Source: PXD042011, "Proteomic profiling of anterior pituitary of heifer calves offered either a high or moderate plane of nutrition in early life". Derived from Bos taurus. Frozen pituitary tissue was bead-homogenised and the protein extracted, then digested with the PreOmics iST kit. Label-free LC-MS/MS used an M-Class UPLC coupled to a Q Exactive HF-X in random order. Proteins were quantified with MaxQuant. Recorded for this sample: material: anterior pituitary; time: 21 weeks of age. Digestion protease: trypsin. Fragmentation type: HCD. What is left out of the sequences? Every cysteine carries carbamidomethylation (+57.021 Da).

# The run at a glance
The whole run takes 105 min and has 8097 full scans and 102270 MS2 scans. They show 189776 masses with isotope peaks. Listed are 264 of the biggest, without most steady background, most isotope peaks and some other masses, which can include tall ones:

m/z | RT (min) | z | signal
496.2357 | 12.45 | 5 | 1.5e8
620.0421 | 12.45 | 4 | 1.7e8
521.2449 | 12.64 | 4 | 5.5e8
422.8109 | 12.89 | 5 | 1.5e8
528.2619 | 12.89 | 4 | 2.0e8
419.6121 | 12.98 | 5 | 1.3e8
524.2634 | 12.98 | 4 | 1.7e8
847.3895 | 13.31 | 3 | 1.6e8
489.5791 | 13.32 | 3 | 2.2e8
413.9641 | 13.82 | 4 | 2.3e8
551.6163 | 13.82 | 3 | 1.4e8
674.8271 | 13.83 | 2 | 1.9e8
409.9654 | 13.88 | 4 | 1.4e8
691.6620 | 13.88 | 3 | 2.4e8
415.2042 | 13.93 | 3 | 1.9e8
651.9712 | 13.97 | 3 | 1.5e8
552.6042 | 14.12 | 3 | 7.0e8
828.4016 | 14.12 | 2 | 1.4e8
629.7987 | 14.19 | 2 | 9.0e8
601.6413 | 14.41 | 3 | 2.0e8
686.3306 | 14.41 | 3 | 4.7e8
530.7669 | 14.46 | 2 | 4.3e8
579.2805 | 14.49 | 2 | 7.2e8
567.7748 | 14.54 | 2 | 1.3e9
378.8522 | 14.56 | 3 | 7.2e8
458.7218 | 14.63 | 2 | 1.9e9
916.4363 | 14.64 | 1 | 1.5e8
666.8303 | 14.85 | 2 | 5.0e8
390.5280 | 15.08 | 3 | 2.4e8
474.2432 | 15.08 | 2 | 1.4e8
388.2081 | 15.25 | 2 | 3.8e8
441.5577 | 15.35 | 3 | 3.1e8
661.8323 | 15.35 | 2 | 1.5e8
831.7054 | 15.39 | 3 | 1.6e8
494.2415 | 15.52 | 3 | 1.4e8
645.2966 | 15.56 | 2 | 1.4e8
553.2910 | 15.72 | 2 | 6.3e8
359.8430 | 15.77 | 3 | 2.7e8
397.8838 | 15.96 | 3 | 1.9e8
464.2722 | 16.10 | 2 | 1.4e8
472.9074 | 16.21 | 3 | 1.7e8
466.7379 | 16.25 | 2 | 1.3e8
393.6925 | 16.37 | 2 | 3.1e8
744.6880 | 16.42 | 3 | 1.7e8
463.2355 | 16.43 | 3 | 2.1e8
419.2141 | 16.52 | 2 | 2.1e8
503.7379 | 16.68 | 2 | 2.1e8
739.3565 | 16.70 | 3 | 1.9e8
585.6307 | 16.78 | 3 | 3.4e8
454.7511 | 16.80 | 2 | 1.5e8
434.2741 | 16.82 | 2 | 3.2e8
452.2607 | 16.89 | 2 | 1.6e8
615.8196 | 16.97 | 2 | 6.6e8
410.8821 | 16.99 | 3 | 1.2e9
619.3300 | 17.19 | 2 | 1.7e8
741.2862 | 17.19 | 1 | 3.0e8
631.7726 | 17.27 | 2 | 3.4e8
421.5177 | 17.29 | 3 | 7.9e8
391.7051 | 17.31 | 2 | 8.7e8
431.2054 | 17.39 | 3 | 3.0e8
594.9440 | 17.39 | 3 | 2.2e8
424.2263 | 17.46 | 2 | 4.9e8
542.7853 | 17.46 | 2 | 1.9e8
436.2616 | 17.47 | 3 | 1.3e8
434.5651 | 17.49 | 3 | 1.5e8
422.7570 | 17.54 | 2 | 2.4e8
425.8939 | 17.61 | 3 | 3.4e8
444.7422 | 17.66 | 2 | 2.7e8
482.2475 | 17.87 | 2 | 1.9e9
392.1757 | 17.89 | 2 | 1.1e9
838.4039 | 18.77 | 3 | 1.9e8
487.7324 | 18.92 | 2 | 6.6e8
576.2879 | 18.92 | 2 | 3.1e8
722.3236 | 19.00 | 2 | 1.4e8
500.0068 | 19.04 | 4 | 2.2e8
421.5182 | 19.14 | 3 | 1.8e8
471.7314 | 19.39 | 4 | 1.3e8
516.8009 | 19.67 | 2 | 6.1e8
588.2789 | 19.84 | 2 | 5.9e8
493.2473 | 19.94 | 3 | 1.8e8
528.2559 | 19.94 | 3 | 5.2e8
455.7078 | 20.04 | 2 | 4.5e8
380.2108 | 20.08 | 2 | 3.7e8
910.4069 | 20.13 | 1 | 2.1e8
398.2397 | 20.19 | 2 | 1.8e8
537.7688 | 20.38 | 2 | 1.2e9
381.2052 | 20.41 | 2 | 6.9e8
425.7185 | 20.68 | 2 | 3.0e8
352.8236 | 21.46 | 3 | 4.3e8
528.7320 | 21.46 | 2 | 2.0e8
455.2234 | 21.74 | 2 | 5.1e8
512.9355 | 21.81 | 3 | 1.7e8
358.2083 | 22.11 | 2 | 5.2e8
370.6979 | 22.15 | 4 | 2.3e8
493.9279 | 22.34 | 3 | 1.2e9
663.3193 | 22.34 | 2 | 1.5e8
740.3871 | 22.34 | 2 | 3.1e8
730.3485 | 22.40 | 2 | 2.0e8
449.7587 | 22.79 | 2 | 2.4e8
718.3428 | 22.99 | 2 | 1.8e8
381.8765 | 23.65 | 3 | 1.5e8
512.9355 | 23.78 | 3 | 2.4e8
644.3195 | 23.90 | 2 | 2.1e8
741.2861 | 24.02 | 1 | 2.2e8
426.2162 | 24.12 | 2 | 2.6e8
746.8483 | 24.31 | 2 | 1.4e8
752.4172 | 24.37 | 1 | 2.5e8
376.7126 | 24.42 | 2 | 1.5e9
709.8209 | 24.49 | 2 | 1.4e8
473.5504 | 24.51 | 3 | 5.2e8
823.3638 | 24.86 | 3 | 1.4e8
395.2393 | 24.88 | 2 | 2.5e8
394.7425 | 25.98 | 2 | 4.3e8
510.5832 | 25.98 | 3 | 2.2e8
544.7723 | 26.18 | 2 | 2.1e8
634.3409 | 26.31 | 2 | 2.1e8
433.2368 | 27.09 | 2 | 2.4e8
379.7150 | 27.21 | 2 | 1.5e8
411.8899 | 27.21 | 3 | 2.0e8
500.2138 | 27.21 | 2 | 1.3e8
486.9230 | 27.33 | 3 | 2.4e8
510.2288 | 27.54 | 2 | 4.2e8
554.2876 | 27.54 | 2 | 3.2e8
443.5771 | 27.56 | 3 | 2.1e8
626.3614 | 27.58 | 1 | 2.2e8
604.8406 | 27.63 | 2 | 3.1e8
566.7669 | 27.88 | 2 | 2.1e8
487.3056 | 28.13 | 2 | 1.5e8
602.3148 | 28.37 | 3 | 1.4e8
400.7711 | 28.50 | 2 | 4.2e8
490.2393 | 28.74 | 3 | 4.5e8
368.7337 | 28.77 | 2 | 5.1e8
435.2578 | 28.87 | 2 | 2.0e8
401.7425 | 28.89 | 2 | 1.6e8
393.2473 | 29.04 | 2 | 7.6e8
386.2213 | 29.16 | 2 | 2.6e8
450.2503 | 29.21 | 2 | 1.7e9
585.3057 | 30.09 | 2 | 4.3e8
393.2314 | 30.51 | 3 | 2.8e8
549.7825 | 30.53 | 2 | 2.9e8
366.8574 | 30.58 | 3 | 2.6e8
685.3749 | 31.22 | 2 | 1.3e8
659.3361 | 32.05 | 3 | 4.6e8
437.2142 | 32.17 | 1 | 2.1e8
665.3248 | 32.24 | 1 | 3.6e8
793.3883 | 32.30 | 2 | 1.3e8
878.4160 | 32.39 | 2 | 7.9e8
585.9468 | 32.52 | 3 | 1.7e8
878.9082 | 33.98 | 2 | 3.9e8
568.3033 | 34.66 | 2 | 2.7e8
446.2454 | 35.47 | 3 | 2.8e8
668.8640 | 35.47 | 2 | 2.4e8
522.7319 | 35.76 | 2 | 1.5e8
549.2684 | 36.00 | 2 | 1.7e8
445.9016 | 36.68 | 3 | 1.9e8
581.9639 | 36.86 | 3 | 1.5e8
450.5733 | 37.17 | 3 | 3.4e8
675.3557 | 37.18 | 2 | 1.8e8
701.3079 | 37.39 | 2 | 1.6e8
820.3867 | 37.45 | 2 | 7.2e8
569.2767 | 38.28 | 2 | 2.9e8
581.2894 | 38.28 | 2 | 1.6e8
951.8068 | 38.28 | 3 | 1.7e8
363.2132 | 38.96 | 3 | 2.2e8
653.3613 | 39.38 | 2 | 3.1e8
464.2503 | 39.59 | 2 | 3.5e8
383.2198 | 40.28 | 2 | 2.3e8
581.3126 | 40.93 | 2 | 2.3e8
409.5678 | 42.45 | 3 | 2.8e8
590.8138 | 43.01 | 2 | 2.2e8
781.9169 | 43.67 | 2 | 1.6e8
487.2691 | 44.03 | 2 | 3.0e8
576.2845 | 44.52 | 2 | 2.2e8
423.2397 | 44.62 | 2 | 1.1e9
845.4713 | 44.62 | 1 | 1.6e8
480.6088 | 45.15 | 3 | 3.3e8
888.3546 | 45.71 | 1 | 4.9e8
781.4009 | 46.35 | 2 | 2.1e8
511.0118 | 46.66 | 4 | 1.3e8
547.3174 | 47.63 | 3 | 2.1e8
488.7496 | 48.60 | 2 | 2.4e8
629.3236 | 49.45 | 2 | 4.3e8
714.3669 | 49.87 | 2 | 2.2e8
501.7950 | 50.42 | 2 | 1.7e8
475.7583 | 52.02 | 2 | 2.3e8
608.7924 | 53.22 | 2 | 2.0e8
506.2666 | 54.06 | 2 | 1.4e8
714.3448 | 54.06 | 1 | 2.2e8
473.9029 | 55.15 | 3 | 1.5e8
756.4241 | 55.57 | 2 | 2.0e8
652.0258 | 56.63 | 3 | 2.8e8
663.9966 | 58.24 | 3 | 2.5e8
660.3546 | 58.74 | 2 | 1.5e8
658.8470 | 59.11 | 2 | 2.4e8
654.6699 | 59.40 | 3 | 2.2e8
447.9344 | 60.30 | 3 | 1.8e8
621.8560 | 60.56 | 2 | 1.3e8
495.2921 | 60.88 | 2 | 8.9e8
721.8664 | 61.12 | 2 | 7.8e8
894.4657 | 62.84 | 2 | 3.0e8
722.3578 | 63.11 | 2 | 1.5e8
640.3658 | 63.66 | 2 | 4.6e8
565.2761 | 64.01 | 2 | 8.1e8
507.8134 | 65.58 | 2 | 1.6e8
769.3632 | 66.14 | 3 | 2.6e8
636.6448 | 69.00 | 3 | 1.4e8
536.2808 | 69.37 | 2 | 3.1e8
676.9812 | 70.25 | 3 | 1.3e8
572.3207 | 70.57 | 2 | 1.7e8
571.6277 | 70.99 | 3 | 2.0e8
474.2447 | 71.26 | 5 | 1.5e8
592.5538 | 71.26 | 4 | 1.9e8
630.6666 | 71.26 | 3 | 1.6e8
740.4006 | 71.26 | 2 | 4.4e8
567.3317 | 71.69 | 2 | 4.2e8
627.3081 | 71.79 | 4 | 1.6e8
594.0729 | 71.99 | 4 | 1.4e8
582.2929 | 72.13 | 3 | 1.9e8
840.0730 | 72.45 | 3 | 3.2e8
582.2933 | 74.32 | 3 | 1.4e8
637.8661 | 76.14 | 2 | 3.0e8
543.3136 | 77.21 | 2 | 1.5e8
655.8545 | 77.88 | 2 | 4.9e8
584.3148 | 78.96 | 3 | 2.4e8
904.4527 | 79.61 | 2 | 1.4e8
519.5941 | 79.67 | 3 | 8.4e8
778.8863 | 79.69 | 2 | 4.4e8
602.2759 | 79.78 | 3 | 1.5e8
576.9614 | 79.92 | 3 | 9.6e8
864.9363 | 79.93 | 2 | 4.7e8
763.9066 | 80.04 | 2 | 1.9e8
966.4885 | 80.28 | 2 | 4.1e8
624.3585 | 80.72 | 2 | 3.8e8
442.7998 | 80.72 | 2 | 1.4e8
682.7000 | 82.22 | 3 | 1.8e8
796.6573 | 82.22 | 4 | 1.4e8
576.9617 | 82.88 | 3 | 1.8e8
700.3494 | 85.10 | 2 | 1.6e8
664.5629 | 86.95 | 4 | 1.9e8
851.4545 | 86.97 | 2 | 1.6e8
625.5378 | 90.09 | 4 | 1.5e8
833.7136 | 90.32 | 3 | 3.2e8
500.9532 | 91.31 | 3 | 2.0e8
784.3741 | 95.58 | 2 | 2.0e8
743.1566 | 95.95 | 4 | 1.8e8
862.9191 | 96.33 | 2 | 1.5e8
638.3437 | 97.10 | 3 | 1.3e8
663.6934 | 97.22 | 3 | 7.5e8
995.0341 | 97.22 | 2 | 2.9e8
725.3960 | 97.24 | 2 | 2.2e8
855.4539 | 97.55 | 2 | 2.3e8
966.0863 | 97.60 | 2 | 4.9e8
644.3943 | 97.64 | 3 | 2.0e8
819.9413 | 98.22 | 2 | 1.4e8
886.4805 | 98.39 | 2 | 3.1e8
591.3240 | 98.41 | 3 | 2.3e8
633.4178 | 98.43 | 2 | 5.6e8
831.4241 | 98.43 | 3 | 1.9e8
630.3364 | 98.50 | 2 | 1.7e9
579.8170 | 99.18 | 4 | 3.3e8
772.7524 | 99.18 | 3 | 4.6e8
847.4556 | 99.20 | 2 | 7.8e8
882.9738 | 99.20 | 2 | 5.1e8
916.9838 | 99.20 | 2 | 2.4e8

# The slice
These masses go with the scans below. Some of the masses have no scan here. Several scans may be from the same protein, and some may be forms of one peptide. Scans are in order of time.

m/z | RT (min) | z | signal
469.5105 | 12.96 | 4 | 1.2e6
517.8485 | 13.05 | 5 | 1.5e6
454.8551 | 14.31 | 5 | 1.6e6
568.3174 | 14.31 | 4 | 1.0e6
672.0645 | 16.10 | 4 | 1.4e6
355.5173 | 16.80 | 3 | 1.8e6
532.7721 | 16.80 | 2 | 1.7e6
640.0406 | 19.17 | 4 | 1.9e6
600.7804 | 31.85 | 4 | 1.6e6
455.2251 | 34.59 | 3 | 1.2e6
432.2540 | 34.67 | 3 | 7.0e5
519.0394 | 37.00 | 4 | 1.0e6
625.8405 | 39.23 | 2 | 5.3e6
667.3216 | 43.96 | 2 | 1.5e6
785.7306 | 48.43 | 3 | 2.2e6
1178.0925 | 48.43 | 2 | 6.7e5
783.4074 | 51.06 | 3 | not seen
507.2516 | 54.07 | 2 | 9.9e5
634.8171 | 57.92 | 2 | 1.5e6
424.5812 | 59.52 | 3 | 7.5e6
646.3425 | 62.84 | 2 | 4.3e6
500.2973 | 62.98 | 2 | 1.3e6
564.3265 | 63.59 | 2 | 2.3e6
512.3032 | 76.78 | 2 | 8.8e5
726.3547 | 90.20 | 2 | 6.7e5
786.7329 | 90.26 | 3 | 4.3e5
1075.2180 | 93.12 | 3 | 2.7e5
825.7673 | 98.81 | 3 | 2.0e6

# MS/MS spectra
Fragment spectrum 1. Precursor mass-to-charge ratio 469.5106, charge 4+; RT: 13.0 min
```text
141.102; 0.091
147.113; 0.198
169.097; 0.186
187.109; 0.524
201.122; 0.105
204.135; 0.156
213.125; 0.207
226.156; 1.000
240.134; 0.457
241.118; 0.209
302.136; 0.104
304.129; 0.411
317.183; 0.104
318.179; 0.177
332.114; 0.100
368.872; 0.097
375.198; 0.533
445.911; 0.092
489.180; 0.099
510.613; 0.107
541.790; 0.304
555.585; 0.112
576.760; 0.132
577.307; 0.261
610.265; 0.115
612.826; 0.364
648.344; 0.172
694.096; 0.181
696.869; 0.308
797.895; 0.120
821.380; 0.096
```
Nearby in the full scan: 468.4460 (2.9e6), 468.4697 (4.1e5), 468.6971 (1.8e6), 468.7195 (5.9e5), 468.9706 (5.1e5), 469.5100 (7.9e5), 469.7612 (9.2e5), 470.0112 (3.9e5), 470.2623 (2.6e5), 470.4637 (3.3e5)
Shortlist:
- KEPKPAAAPRPSGGGVGGGGK (confidence 0.90)
Interpreted peaks: {"226.156": "internal PK", "375.198": "y5", "187.109": "y2-NH3", "240.134": "b2-H2O", "612.826": "y15++", "696.869": "y17++", "541.790": "y13++", "577.307": "y14++", "241.118": "b2-NH3", "147.113": "y1", "169.097": "b3-H2O++", "318.179": "y4", "648.344": "y16++", "204.135": "y2"}

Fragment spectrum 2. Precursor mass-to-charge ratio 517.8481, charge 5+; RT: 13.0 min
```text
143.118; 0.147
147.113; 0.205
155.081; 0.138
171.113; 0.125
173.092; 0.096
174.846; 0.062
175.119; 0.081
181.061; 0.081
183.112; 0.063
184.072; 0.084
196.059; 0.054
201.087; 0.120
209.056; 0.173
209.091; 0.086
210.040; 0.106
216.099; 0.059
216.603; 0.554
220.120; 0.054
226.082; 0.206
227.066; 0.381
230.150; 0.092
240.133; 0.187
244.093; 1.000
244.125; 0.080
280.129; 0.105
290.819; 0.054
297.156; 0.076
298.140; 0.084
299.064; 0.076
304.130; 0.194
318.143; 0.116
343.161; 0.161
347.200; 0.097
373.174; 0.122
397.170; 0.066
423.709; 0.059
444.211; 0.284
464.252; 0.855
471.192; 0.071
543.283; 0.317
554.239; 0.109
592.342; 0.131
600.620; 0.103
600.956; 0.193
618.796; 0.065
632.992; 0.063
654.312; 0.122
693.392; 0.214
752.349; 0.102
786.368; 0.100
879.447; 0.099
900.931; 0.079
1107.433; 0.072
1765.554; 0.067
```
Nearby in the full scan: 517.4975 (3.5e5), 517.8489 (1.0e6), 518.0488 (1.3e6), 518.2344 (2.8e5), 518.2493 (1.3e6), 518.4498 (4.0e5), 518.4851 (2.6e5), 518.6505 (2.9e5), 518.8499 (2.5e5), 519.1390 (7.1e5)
Shortlist:
- DQVAEKDPAQHKDDEGETKPGYK (confidence 0.90)
Interpreted peaks: {"244.093": "b2", "464.252": "y4", "227.066": "b2-NH3", "444.211": "internal AEKD", "693.392": "y6", "226.082": "b2-H2O", "147.113": "y1", "600.956": "y16+++ isotope", "343.161": "b3", "143.118": "internal VA-CO", "155.081": "internal PG", "592.342": "y5", "171.113": "internal VA", "373.174": "internal EKD", "654.312": "b6-NH3", "201.087": "internal AE", "318.143": "internal PGY", "600.620": "y16+++", "752.349": "y13++", "786.368": "b7", "879.447": "y8", "347.200": "y6++", "173.092": "internal AE-CO", "230.150": "internal TK", "297.156": "internal PAQ", "397.170": "b4-NH3", "216.099": "a2"}

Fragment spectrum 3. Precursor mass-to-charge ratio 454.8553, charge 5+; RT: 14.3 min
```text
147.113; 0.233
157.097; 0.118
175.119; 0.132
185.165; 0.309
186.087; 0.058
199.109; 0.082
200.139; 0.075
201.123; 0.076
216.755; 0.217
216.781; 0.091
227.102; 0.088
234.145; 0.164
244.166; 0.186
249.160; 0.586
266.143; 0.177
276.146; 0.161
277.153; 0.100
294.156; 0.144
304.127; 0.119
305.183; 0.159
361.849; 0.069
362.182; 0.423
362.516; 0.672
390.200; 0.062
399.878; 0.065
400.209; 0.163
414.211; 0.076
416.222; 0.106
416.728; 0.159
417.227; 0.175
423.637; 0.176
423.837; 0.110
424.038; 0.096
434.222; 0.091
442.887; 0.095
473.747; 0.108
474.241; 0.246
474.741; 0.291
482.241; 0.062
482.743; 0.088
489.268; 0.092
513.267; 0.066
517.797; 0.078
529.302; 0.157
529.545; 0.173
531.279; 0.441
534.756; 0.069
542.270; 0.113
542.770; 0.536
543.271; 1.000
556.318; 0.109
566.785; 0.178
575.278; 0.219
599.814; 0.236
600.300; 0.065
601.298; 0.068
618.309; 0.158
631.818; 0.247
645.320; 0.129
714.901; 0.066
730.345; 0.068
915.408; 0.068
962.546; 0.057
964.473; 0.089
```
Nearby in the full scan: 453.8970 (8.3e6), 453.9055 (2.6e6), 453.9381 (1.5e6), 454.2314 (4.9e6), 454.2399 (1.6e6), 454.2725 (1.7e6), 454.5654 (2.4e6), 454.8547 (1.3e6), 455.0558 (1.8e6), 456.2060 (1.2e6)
Shortlist:
- GVHLRPVNQTARPNAKPESAK (confidence 0.90)
Interpreted peaks: {"531.279": "y5", "147.113": "y1", "266.143": "y5++", "423.637": "y19^5", "276.146": "b3-H2O", "305.183": "y3", "294.156": "b3", "157.097": "b2", "423.837": "y19^5 isotope", "424.038": "y19^5 2nd isotope", "434.222": "y4", "201.123": "y2-NH3", "200.139": "y2-H2O", "513.267": "y5-H2O"}

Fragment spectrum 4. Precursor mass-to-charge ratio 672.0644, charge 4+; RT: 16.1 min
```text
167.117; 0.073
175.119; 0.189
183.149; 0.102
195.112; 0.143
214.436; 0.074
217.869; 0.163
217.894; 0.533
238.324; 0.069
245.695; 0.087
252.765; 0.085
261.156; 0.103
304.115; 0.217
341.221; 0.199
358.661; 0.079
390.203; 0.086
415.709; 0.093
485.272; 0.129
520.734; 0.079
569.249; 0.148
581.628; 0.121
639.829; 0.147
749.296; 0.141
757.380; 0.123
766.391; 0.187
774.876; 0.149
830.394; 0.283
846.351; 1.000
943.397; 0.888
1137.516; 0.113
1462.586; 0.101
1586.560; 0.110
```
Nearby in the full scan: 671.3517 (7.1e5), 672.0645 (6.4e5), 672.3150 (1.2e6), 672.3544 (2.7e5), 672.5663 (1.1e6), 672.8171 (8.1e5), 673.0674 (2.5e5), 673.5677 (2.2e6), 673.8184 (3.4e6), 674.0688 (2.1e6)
Shortlist:
- KVIQWCTHHKDDPPPPEDDENK (confidence 0.90)
Interpreted peaks: {"846.351": "y7", "943.397": "y8", "341.221": "internal VIQ", "774.876": "b12++", "569.249": "y10++", "195.112": "internal PP", "749.296": "y6", "581.628": "b14+++", "1137.516": "y10", "261.156": "y2", "390.203": "y3", "520.734": "y9++", "167.117": "internal PP-CO"}

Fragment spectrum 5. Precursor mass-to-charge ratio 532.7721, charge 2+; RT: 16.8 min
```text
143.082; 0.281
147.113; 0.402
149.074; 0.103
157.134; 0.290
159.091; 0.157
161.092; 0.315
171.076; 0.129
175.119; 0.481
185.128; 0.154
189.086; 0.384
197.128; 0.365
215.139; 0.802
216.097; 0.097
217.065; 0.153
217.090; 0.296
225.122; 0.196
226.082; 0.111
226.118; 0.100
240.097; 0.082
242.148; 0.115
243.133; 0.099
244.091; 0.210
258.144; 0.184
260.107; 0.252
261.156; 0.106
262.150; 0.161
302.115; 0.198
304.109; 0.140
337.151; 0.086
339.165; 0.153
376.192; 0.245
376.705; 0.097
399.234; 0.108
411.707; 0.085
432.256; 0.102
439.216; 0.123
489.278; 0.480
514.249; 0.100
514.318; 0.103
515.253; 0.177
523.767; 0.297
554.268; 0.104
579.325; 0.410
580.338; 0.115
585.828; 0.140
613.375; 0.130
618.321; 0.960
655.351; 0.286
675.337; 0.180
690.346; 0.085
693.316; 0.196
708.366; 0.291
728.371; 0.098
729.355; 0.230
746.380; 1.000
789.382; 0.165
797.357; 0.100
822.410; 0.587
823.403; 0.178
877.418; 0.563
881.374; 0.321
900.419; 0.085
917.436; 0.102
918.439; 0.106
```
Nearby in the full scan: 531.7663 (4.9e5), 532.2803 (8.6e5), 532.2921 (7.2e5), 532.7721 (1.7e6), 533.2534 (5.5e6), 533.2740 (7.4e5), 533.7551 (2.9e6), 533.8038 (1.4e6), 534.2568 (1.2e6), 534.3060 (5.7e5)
Shortlist:
- ELNEFREK (confidence 0.99)
Interpreted peaks: {"215.139": "a2", "822.410": "y6", "579.325": "y4", "147.113": "y1", "523.767": "parent-H2O++", "708.366": "y5", "225.122": "b2-H2O", "258.144": "y2-H2O", "789.382": "b6", "339.165": "b3-H2O", "432.256": "y3", "243.133": "b2", "411.707": "y6++", "900.419": "b7-H2O"}
Further peaks fit a co-eluting peptide: STMQELNSR, 2+, precursor 533.25. Ions: y1 175.119, b2 189.086, y2 262.150, y3 376.192, y4 489.278, y5 618.321, y6 746.380, y7 877.418

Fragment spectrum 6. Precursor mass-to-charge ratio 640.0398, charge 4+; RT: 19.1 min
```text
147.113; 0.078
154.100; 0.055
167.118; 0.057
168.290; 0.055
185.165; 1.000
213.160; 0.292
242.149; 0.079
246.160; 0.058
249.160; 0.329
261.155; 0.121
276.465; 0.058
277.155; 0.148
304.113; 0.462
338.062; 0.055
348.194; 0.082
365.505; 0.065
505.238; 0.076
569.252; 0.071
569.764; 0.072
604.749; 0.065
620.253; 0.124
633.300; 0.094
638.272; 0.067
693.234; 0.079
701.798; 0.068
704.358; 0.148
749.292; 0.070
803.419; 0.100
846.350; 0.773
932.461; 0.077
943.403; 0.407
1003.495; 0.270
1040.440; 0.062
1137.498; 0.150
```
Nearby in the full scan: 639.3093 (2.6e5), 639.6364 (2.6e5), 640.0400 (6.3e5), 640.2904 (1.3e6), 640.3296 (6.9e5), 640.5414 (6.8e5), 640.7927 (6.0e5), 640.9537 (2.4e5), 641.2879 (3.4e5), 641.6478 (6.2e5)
Compared with scan 4, this peptide measures about 128.10 Da lighter. The peaks in common include that scan's y2, y6, y7, y8, y10 and y10++.
Shortlist:
- VIQWCTHHKDDPPPPEDDENK (confidence 0.90)
Interpreted peaks: {"185.165": "a2", "846.350": "y7", "943.403": "y8", "213.160": "b2", "1137.498": "y10", "620.253": "y5", "261.155": "y2", "242.149": "internal IQ", "147.113": "y1", "569.252": "y10++", "749.292": "y6", "1040.440": "y9"}
Further peaks fit a co-eluting peptide: YLAEVAAGDDKK, 2+, precursor 640.33. Ions: b2 277.155, b3 348.194, y7 704.358, y8 803.419, y9 932.461

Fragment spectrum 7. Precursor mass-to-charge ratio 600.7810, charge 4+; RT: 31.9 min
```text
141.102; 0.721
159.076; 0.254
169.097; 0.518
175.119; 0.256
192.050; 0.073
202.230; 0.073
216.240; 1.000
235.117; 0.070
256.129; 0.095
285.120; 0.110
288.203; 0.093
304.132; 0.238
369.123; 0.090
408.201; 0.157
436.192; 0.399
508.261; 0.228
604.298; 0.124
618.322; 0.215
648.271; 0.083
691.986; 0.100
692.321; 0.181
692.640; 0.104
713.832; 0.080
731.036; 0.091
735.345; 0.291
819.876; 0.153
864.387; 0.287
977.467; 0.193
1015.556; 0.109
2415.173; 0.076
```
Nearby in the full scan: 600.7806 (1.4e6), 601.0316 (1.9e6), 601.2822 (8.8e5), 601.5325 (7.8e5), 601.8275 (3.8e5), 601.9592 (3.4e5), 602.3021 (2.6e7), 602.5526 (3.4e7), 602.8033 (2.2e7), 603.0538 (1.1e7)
Shortlist:
- ASPAPGSGHPDGPGTHLEMNSLDR (confidence 0.90)
Interpreted peaks: {"436.192": "internal PGSGH", "735.345": "y6", "864.387": "y7", "175.119": "y1", "159.076": "b2", "977.467": "y8", "692.321": "y20+++ isotope", "819.876": "y15++", "604.298": "y5", "691.986": "y20+++", "256.129": "b3", "713.832": "y13++"}

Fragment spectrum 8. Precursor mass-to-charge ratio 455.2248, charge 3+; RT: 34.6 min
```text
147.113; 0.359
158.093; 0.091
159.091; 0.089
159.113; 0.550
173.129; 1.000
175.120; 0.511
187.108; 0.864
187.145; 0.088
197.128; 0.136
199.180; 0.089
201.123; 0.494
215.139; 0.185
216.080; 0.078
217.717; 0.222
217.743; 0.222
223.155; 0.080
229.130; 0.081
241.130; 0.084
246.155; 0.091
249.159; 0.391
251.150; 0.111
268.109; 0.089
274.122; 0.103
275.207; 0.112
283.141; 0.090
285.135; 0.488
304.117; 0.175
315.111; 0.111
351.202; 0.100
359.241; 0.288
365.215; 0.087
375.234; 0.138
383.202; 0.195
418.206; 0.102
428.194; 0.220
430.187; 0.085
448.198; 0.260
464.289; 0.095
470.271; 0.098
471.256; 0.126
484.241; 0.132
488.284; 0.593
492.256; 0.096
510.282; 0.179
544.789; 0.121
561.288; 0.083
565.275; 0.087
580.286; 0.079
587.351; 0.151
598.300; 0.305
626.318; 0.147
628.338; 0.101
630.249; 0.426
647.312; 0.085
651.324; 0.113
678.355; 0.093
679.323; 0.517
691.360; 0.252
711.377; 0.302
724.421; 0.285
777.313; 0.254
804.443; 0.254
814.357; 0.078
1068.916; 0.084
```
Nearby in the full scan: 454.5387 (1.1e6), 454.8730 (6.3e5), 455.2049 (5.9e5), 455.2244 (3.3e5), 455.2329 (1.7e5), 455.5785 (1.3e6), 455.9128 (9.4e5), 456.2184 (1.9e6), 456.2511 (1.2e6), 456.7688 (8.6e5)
Shortlist:
- ERNDDFVEIAR (confidence 0.99)
Interpreted peaks: {"488.284": "y4", "175.120": "y1", "630.249": "b5", "359.241": "y3", "777.313": "b6", "587.351": "y5", "471.256": "y4-NH3", "470.271": "y4-H2O", "158.093": "y1-NH3", "246.155": "y2", "430.187": "b7-NH3++", "229.130": "y2-NH3"}

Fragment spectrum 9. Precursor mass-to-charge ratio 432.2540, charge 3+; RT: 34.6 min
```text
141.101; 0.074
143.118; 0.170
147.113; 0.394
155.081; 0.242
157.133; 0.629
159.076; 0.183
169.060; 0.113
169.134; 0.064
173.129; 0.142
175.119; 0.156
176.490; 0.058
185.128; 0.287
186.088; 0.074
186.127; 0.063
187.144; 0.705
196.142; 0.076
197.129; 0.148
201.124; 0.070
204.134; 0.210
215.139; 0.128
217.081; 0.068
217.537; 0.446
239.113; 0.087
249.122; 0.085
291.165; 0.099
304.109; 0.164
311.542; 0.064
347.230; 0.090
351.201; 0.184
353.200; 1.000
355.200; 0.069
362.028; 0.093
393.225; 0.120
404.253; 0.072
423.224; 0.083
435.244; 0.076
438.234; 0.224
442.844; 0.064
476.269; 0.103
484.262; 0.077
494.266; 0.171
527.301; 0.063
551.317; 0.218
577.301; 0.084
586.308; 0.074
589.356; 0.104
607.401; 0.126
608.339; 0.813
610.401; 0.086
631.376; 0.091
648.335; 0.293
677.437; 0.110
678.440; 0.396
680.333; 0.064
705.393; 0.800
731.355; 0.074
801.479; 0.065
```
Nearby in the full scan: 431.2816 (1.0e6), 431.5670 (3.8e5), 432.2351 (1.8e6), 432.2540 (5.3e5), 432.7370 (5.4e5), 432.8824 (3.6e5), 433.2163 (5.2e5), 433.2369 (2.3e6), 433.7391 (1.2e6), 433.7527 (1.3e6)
Shortlist:
- QLAITHQVLSGK (confidence 0.90)
Interpreted peaks: {"147.113": "y1", "204.134": "y2", "291.165": "y3", "631.376": "y6", "435.244": "y8++", "404.253": "y4", "527.301": "y10++"}

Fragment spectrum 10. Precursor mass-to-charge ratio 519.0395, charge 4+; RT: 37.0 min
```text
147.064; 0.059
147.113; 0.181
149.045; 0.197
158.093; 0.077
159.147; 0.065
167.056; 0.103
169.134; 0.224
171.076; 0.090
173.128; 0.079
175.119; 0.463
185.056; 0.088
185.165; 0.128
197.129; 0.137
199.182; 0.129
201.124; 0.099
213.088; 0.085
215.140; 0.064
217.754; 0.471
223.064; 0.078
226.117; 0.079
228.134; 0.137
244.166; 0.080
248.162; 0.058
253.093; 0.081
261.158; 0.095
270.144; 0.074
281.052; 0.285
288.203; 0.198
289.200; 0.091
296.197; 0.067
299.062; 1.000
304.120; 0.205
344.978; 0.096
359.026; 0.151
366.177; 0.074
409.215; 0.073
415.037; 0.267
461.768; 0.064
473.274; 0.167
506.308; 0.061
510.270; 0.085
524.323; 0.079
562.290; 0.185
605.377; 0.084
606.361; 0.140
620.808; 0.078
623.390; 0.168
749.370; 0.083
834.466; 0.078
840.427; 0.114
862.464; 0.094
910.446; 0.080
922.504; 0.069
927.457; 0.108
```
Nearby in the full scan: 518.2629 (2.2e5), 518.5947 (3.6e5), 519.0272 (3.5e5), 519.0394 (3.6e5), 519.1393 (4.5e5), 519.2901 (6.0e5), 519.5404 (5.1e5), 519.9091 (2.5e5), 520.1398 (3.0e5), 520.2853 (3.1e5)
Shortlist:
- QAKPVVVLDPVSTHEPQTK (confidence 0.90)
Interpreted peaks: {"562.290": "y10++", "147.113": "y1", "623.390": "b6", "473.274": "y4", "606.361": "b6-NH3", "228.134": "y4-H2O++", "840.427": "y7", "927.457": "y8", "605.377": "b6-H2O", "524.323": "b5", "506.308": "b5-H2O", "248.162": "y2"}

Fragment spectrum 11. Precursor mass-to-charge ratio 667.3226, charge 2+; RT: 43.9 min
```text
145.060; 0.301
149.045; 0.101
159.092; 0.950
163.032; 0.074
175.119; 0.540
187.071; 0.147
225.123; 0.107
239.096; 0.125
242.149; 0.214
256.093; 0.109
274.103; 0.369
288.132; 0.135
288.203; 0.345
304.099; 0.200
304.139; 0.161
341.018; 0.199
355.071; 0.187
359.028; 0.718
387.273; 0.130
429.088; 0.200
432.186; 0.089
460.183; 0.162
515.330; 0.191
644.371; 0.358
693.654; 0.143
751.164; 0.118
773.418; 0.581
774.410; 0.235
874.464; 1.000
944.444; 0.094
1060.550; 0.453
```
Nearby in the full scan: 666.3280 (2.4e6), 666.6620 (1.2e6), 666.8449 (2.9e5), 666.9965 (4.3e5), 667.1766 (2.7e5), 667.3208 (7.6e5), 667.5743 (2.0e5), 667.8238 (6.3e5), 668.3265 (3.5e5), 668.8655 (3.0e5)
Shortlist:
- SGEWTEEQVLR (confidence 0.99)
Interpreted peaks: {"874.464": "y7", "159.092": "immonium W", "773.418": "y6", "175.119": "y1", "1060.550": "y8", "274.103": "b3", "644.371": "y5", "288.203": "y2", "145.060": "b2", "515.330": "y4", "460.183": "b4", "187.071": "internal GE", "288.132": "internal WT", "387.273": "y3", "256.093": "b3-H2O", "432.186": "a4"}

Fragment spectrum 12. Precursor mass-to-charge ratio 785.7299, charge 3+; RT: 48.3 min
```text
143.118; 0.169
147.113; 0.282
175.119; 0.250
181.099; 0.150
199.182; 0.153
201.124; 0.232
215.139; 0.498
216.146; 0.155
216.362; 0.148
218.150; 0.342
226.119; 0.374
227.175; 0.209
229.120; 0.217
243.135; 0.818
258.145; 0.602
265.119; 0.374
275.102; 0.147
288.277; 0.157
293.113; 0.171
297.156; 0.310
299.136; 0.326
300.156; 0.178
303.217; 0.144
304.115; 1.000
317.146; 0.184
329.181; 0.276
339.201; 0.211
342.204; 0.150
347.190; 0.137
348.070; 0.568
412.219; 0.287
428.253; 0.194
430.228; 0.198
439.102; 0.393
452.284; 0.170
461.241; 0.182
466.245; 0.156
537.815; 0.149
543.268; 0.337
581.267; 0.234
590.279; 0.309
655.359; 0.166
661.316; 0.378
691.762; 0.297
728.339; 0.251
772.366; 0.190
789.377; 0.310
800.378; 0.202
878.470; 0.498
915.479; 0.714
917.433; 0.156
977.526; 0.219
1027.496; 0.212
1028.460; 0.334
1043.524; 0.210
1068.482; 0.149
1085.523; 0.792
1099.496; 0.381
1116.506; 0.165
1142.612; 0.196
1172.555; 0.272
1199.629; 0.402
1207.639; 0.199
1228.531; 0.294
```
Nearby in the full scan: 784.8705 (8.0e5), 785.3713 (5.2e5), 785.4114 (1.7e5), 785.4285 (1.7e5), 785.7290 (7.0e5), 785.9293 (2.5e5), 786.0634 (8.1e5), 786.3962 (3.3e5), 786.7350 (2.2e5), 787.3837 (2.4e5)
Shortlist:
- LGSTAPQILNTSSPAQQAENEAK (confidence 0.99)
Interpreted peaks: {"1085.523": "y10", "258.145": "b3", "661.316": "y6", "218.150": "y2", "543.268": "y10++", "297.156": "internal APQ", "789.377": "y7", "590.279": "y5", "412.219": "b5-H2O", "147.113": "y1", "329.181": "y3-H2O", "1172.555": "y11", "201.124": "y2-NH3", "339.201": "internal PQI", "430.228": "b5", "317.146": "internal GSTA", "461.241": "y4", "452.284": "internal PQIL", "143.118": "a2", "917.433": "y8", "347.190": "y3"}

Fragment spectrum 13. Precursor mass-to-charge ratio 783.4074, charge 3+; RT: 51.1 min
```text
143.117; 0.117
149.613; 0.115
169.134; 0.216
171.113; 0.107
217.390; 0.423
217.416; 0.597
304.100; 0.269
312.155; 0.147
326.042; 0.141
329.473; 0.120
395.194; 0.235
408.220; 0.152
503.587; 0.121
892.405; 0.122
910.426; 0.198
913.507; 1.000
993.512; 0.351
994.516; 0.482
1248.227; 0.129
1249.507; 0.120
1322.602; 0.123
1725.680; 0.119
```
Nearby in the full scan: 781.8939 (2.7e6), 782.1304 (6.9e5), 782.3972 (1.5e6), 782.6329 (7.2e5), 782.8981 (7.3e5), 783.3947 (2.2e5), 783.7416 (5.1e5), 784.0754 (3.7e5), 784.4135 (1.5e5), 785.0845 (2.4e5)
Shortlist:
- TPGPPASQSSPVDTLPATQLQQK (confidence 0.60)
Interpreted peaks: {"913.507": "y8", "910.426": "b10", "312.155": "internal PVD", "1322.602": "b14", "892.405": "b10-H2O", "171.113": "a2"}

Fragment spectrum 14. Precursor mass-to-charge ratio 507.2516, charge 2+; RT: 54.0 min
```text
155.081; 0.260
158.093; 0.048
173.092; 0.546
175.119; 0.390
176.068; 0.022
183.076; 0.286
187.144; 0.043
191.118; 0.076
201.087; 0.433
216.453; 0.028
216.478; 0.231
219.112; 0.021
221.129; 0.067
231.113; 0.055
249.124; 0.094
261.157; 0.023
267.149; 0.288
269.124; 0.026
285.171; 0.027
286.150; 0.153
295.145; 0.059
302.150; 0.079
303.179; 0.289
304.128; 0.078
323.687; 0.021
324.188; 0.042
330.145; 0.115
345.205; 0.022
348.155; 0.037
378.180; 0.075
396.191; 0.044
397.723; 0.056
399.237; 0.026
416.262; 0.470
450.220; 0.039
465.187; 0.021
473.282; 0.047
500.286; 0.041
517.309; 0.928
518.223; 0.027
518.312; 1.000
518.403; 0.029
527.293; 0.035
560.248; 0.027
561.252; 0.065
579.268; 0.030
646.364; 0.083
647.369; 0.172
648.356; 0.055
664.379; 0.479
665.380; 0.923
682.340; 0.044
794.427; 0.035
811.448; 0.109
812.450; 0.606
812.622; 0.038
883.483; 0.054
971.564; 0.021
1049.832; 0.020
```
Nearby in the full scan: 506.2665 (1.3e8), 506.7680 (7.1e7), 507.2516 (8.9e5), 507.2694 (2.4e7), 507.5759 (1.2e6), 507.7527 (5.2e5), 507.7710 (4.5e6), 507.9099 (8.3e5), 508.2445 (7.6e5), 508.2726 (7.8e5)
Shortlist: not identified
Several fragments fit a peptide of similar m/z: EAFFTIQR, 2+, precursor 506.27. Ions: y1 175.119, b2 201.087, y2 303.179, b3 348.155, y3 416.262, y4 517.309, y5 664.379, y6 811.448

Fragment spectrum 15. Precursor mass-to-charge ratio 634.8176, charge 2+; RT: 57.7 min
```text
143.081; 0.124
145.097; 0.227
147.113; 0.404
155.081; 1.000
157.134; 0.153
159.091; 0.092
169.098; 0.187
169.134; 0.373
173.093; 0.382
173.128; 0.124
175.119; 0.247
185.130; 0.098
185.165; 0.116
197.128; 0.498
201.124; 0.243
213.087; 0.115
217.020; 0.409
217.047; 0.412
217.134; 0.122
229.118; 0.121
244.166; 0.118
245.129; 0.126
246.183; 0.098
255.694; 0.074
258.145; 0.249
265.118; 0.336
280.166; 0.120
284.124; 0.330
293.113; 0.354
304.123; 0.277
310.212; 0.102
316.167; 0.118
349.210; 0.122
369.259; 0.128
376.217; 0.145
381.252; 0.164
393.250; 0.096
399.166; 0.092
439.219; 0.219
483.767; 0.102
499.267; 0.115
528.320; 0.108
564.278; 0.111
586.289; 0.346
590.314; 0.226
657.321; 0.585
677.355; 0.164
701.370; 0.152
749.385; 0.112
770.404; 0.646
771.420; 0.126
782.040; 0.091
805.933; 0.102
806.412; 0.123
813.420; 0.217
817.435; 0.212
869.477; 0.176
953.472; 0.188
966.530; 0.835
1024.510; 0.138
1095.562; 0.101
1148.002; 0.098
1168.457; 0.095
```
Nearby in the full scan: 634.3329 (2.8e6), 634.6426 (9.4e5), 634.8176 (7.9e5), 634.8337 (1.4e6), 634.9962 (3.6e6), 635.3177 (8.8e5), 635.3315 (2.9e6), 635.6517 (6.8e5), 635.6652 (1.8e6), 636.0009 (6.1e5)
Shortlist:
- FPAFELSSSQR (confidence 0.90)
Interpreted peaks: {"175.119": "y1", "953.472": "y8", "677.355": "y6", "1024.510": "y9", "245.129": "b2", "806.412": "y7", "217.134": "a2", "316.167": "b3", "564.278": "y5"}
Further peaks fit a co-eluting peptide: ATEPVIAFYEK, 2+, precursor 634.33. Ions: y1 147.113, b2 173.093, y3 439.219, y4 586.289, y7 869.477, y8 966.530

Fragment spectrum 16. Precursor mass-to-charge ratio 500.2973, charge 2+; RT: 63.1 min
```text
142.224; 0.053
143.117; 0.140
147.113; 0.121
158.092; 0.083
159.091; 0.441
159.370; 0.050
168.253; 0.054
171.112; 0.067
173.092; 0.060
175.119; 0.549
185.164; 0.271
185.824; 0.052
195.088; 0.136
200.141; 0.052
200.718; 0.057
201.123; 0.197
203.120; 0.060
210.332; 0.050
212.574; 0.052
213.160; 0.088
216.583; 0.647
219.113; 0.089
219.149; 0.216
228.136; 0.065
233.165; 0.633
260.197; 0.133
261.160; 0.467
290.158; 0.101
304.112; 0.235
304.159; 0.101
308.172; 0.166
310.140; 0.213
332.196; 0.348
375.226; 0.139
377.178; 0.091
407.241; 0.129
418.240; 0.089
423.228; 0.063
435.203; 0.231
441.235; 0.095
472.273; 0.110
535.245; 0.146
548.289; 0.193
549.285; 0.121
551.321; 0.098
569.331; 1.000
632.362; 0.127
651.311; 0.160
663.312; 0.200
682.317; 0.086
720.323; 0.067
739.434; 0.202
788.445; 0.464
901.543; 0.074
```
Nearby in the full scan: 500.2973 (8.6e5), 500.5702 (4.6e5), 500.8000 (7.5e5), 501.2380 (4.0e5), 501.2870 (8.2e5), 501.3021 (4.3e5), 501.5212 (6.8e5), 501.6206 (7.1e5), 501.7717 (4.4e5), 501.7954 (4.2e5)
Shortlist:
- IFIGPPDIK (confidence 0.99)
Interpreted peaks: {"569.331": "y5", "233.165": "a2", "261.160": "b2", "310.140": "internal PPD", "739.434": "y7", "375.226": "y3", "260.197": "y2", "147.113": "y1", "472.273": "y4", "551.321": "y5-H2O"}

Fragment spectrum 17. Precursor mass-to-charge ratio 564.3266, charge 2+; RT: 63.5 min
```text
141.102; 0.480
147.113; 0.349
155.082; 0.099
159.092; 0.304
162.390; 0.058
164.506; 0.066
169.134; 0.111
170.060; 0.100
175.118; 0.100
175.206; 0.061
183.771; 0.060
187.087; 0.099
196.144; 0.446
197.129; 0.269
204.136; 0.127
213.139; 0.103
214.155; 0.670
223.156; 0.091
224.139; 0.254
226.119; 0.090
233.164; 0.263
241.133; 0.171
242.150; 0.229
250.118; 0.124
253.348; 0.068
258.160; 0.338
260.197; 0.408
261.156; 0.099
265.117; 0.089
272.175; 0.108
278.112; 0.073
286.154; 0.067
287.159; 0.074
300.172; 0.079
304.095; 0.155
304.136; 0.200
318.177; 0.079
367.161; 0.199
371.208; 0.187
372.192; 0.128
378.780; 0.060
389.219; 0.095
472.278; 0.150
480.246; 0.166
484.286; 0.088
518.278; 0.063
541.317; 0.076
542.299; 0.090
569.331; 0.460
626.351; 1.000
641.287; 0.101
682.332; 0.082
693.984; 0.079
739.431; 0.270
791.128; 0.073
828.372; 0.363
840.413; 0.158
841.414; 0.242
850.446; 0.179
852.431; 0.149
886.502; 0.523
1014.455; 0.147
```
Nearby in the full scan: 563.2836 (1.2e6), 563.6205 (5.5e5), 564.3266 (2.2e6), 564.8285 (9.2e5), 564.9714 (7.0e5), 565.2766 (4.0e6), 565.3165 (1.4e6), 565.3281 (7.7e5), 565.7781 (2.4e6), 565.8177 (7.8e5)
Against scan 16, this peptide measures about 128.06 Da heavier. Shared peaks include that scan's y1, y2, y4, y5 and y7. Moved by the same mass: scan 16's b2 to 389.219 (b3 here).
Shortlist:
- QIFIGPPDIK (confidence 0.99)
Interpreted peaks: {"626.351": "y6", "214.155": "a2", "886.502": "y8", "569.331": "y5", "260.197": "y2", "147.113": "y1", "739.431": "y7", "224.139": "b2-H2O", "242.150": "b2", "367.161": "internal GPPD", "371.208": "b3-H2O", "850.446": "b8-H2O", "472.278": "y4", "372.192": "b3-NH3", "155.082": "internal GP", "389.219": "b3", "542.299": "b5-NH3", "484.286": "b4-H2O", "541.317": "b5-H2O"}

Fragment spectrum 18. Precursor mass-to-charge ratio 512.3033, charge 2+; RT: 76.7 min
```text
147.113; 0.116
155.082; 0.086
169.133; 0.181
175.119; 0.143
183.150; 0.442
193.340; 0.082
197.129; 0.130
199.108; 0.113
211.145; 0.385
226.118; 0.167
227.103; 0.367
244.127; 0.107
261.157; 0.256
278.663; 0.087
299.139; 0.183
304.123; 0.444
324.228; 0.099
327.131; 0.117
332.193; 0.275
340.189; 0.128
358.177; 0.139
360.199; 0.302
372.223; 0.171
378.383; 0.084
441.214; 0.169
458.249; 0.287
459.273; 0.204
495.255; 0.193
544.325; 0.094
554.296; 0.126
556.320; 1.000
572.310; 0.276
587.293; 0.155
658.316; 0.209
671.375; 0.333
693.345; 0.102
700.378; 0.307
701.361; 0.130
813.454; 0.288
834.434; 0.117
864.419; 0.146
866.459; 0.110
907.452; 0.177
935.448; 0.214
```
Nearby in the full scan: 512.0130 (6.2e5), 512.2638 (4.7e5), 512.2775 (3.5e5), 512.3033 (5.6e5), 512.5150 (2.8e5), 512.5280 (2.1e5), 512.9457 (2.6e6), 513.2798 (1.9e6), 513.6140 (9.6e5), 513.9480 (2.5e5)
Shortlist:
- LPLLEPWR (confidence 0.99)
Interpreted peaks: {"183.150": "a2", "211.145": "b2", "700.378": "y5", "813.454": "y6", "458.249": "y3", "587.293": "y4", "175.119": "y1", "340.189": "internal LEP", "324.228": "b3"}
Further peaks fit a co-eluting peptide: RHPYFYAPELLYYANK, 4+, precursor 512.01. Ions: y1 147.113, y2 261.157, y3 332.193, y4 495.255, y5 658.316, b6 864.419, b7 935.448

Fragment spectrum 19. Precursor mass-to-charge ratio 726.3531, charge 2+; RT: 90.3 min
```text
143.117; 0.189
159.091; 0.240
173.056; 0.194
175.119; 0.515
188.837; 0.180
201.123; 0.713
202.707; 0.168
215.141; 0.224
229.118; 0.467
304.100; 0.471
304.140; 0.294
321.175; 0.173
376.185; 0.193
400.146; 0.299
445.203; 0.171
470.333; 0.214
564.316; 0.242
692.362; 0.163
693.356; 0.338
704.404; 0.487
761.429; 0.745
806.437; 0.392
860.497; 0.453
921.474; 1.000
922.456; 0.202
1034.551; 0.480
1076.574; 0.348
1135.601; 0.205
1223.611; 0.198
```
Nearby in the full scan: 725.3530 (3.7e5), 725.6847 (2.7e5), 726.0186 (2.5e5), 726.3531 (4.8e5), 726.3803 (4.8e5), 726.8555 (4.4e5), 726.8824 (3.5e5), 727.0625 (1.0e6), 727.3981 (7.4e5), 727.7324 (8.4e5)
Shortlist:
- DGSGTLDLEEFLR (confidence 0.99)
Interpreted peaks: {"921.474": "y7", "175.119": "y1", "1034.551": "y8", "806.437": "y6", "693.356": "y5", "400.146": "b5-H2O", "564.316": "y4", "1135.601": "y9", "173.056": "b2"}

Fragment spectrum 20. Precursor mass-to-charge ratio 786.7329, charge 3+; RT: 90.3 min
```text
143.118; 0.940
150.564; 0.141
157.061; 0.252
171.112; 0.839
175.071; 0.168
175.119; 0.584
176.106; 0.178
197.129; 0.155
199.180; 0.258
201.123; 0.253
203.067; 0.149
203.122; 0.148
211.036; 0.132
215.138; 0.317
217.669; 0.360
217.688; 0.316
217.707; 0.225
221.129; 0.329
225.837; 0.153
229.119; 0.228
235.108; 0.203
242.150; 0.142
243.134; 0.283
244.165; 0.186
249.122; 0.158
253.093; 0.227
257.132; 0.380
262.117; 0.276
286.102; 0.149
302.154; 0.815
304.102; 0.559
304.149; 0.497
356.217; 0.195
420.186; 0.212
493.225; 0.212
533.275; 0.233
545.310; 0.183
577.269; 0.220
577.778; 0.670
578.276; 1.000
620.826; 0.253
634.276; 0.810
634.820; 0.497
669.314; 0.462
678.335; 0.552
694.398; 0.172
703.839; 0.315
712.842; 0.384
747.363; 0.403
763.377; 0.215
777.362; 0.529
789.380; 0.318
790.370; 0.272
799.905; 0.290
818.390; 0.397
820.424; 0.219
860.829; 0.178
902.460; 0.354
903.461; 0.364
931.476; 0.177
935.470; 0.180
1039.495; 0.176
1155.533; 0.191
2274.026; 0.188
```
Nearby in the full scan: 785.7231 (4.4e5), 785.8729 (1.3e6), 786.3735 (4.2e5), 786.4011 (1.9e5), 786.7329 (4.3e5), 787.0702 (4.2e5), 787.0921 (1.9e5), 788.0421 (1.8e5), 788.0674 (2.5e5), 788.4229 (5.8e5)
Shortlist:
- NFSAIINPPQACILAIGASEDR with an M+1 precursor (confidence 0.35)
- NFSAIINPPQ(+0.98)ACILAIGASEDR (confidence 0.35)
- NFSAIIN(+0.98)PPQACILAIGASEDR (confidence 0.20)
Interpreted peaks (best match): {"578.276": "y5 isotope", "634.276": "y6", "175.119": "y1", "747.363": "y7", "818.390": "y8", "262.117": "b2", "533.275": "b5", "577.269": "y5", "420.186": "b4", "931.476": "y9"}

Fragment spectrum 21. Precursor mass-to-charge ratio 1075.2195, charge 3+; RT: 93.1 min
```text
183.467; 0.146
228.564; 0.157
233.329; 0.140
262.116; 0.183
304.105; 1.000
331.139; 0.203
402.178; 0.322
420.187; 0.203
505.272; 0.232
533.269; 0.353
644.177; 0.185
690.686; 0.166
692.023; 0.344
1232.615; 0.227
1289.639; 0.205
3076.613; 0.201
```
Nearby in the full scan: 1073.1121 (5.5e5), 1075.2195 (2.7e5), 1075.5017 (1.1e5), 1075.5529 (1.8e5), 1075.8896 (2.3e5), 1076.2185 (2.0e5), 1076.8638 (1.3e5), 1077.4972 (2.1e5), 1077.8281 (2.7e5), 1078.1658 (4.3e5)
Shortlist:
- NFSAIINPPQACILAIGASEDRLVPADNEK (confidence 0.60)
Interpreted peaks: {"533.269": "b5", "402.178": "b4-H2O", "505.272": "a5", "1232.615": "y23++", "1289.639": "y24++", "331.139": "b3-H2O", "420.187": "b4", "262.116": "b2"}

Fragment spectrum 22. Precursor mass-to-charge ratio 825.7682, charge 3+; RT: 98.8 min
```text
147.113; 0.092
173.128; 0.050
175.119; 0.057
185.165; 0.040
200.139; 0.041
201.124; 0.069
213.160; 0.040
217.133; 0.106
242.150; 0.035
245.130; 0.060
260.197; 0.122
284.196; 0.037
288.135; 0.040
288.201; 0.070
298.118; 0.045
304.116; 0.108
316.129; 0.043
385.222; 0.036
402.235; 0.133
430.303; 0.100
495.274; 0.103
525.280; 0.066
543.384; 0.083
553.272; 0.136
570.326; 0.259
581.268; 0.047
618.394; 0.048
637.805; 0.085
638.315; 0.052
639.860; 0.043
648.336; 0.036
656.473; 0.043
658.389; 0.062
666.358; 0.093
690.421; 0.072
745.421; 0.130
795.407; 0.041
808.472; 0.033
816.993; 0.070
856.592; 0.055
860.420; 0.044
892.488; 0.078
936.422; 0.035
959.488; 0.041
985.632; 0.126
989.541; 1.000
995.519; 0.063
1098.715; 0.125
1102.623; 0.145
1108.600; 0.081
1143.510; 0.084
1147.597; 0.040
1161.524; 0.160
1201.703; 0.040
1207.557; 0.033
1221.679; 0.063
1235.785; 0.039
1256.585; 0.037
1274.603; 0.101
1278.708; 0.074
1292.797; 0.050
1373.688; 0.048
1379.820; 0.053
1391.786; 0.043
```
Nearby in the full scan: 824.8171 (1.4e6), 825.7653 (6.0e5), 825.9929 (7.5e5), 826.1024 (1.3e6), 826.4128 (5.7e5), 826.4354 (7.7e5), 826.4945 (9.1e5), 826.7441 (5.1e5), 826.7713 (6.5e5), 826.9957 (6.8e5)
Shortlist:
- EWVDKYDPGALVIPFSGALELR (confidence 0.99)
Interpreted peaks: {"989.541": "y9", "1161.524": "b10", "1102.623": "y10", "745.421": "y7", "217.133": "internal PF-CO", "495.274": "y9++", "1274.603": "b11", "637.805": "b11++", "1143.510": "b10-H2O", "892.488": "y8", "288.201": "y2", "658.389": "y6", "245.130": "internal PF", "175.119": "y1", "1373.688": "b12", "581.268": "b10++", "298.118": "b2-H2O", "316.129": "b2", "288.135": "a2", "213.160": "internal LV", "1201.703": "y11", "185.165": "internal LV-CO", "284.196": "internal ALV", "1256.585": "b11-H2O", "242.150": "internal GAL"}
Further peaks fit a co-eluting peptide: SALSGHLETVILGLLK, 2+, precursor 825.99. Ions: y1 147.113, y2 260.197, y4 430.303, y5 543.384, b6 553.272, y6 656.473, b7 666.358, y8 856.592, y9 985.632, b10 995.519, y10 1098.715, b11 1108.600, b12 1221.679, b13 1278.708, y12 1292.797, y13 1379.820, b14 1391.786

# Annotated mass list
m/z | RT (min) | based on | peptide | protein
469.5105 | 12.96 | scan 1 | KEPKPAAAPRPSGGGVGGGGK | AFG3L2
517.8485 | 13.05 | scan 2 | DQVAEKDPAQHKDDEGETKPGYK | SHTN1
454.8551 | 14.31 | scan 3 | GVHLRPVNQTARPNAKPESAK | SHTN1
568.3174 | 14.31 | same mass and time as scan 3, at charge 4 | GVHLRPVNQTARPNAKPESAK | SHTN1
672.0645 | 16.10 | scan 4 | KVIQWCTHHKDDPPPPEDDENK | SKP1
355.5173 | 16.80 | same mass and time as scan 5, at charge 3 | ELNEFREK | PFDN2
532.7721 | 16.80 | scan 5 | ELNEFREK | PFDN2
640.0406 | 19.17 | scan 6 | VIQWCTHHKDDPPPPEDDENK | SKP1
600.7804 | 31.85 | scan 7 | ASPAPGSGHPDGPGTHLEMNSLDR | TOMM70
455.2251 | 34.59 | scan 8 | ERNDDFVEIAR | a variant or close relative of SYNJ1
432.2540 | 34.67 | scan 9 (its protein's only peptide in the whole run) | QLAITHQVLSGK | UPF0696 protein C11orf68 homolog (A4IFA8) (rests on one peptide)
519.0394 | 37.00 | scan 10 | QAKPVVVLDPVSTHEPQTK | SHTN1
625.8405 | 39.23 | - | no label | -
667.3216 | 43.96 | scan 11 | SGEWTEEQVLR | CAPS
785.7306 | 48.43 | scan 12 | LGSTAPQILNTSSPAQQAENEAK | NSFL1C
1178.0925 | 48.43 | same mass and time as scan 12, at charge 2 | LGSTAPQILNTSSPAQQAENEAK | NSFL1C
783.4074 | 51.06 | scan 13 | TPGPPASQSSPVDTLPATQLQQK (uncertain) | SYNJ1, if the peptide is right
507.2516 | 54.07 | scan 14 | no label | -
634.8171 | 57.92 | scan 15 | FPAFELSSSQR | LANCL2
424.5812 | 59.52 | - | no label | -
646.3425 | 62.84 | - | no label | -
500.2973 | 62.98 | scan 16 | IFIGPPDIK | AFG3L2
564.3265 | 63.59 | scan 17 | QIFIGPPDIK | AFG3L2
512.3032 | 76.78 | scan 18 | LPLLEPWR | MYG1
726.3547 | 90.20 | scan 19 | DGSGTLDLEEFLR | CAPS
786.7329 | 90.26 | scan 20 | NFSAIINPPQACILAIGASEDR with an M+1 precursor (uncertain) | DLAT
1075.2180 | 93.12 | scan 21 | NFSAIINPPQACILAIGASEDRLVPADNEK (uncertain) | DLAT, if the peptide is right
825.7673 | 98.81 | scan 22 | EWVDKYDPGALVIPFSGALELR | OLA1

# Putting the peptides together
- Scans 1, 16 and 17: 3 peptides of Mitochondrial inner membrane m-AAA protease component AFG3L2 (AFG3L2, Q2KJI7). These scans cover residues 98-118 and 473-482 of its 805 residues.
- Scans 2, 3 and 10: 3 peptides of Shootin-1 (SHTN1, A0A3Q1MCX8). These scans cover residues 421-441 and 576-617 of its 628 residues.
- Scans 4 and 6: 2 peptides of S-phase kinase-associated protein 1 (SKP1, Q3ZCF3). These scans cover residues 57-78 of its 163 residues.
- Scans 11 and 19: 2 peptides of Calcyphosin (CAPS, Q0VCC0). These scans cover residues 72-84 and 132-142 of its 189 residues.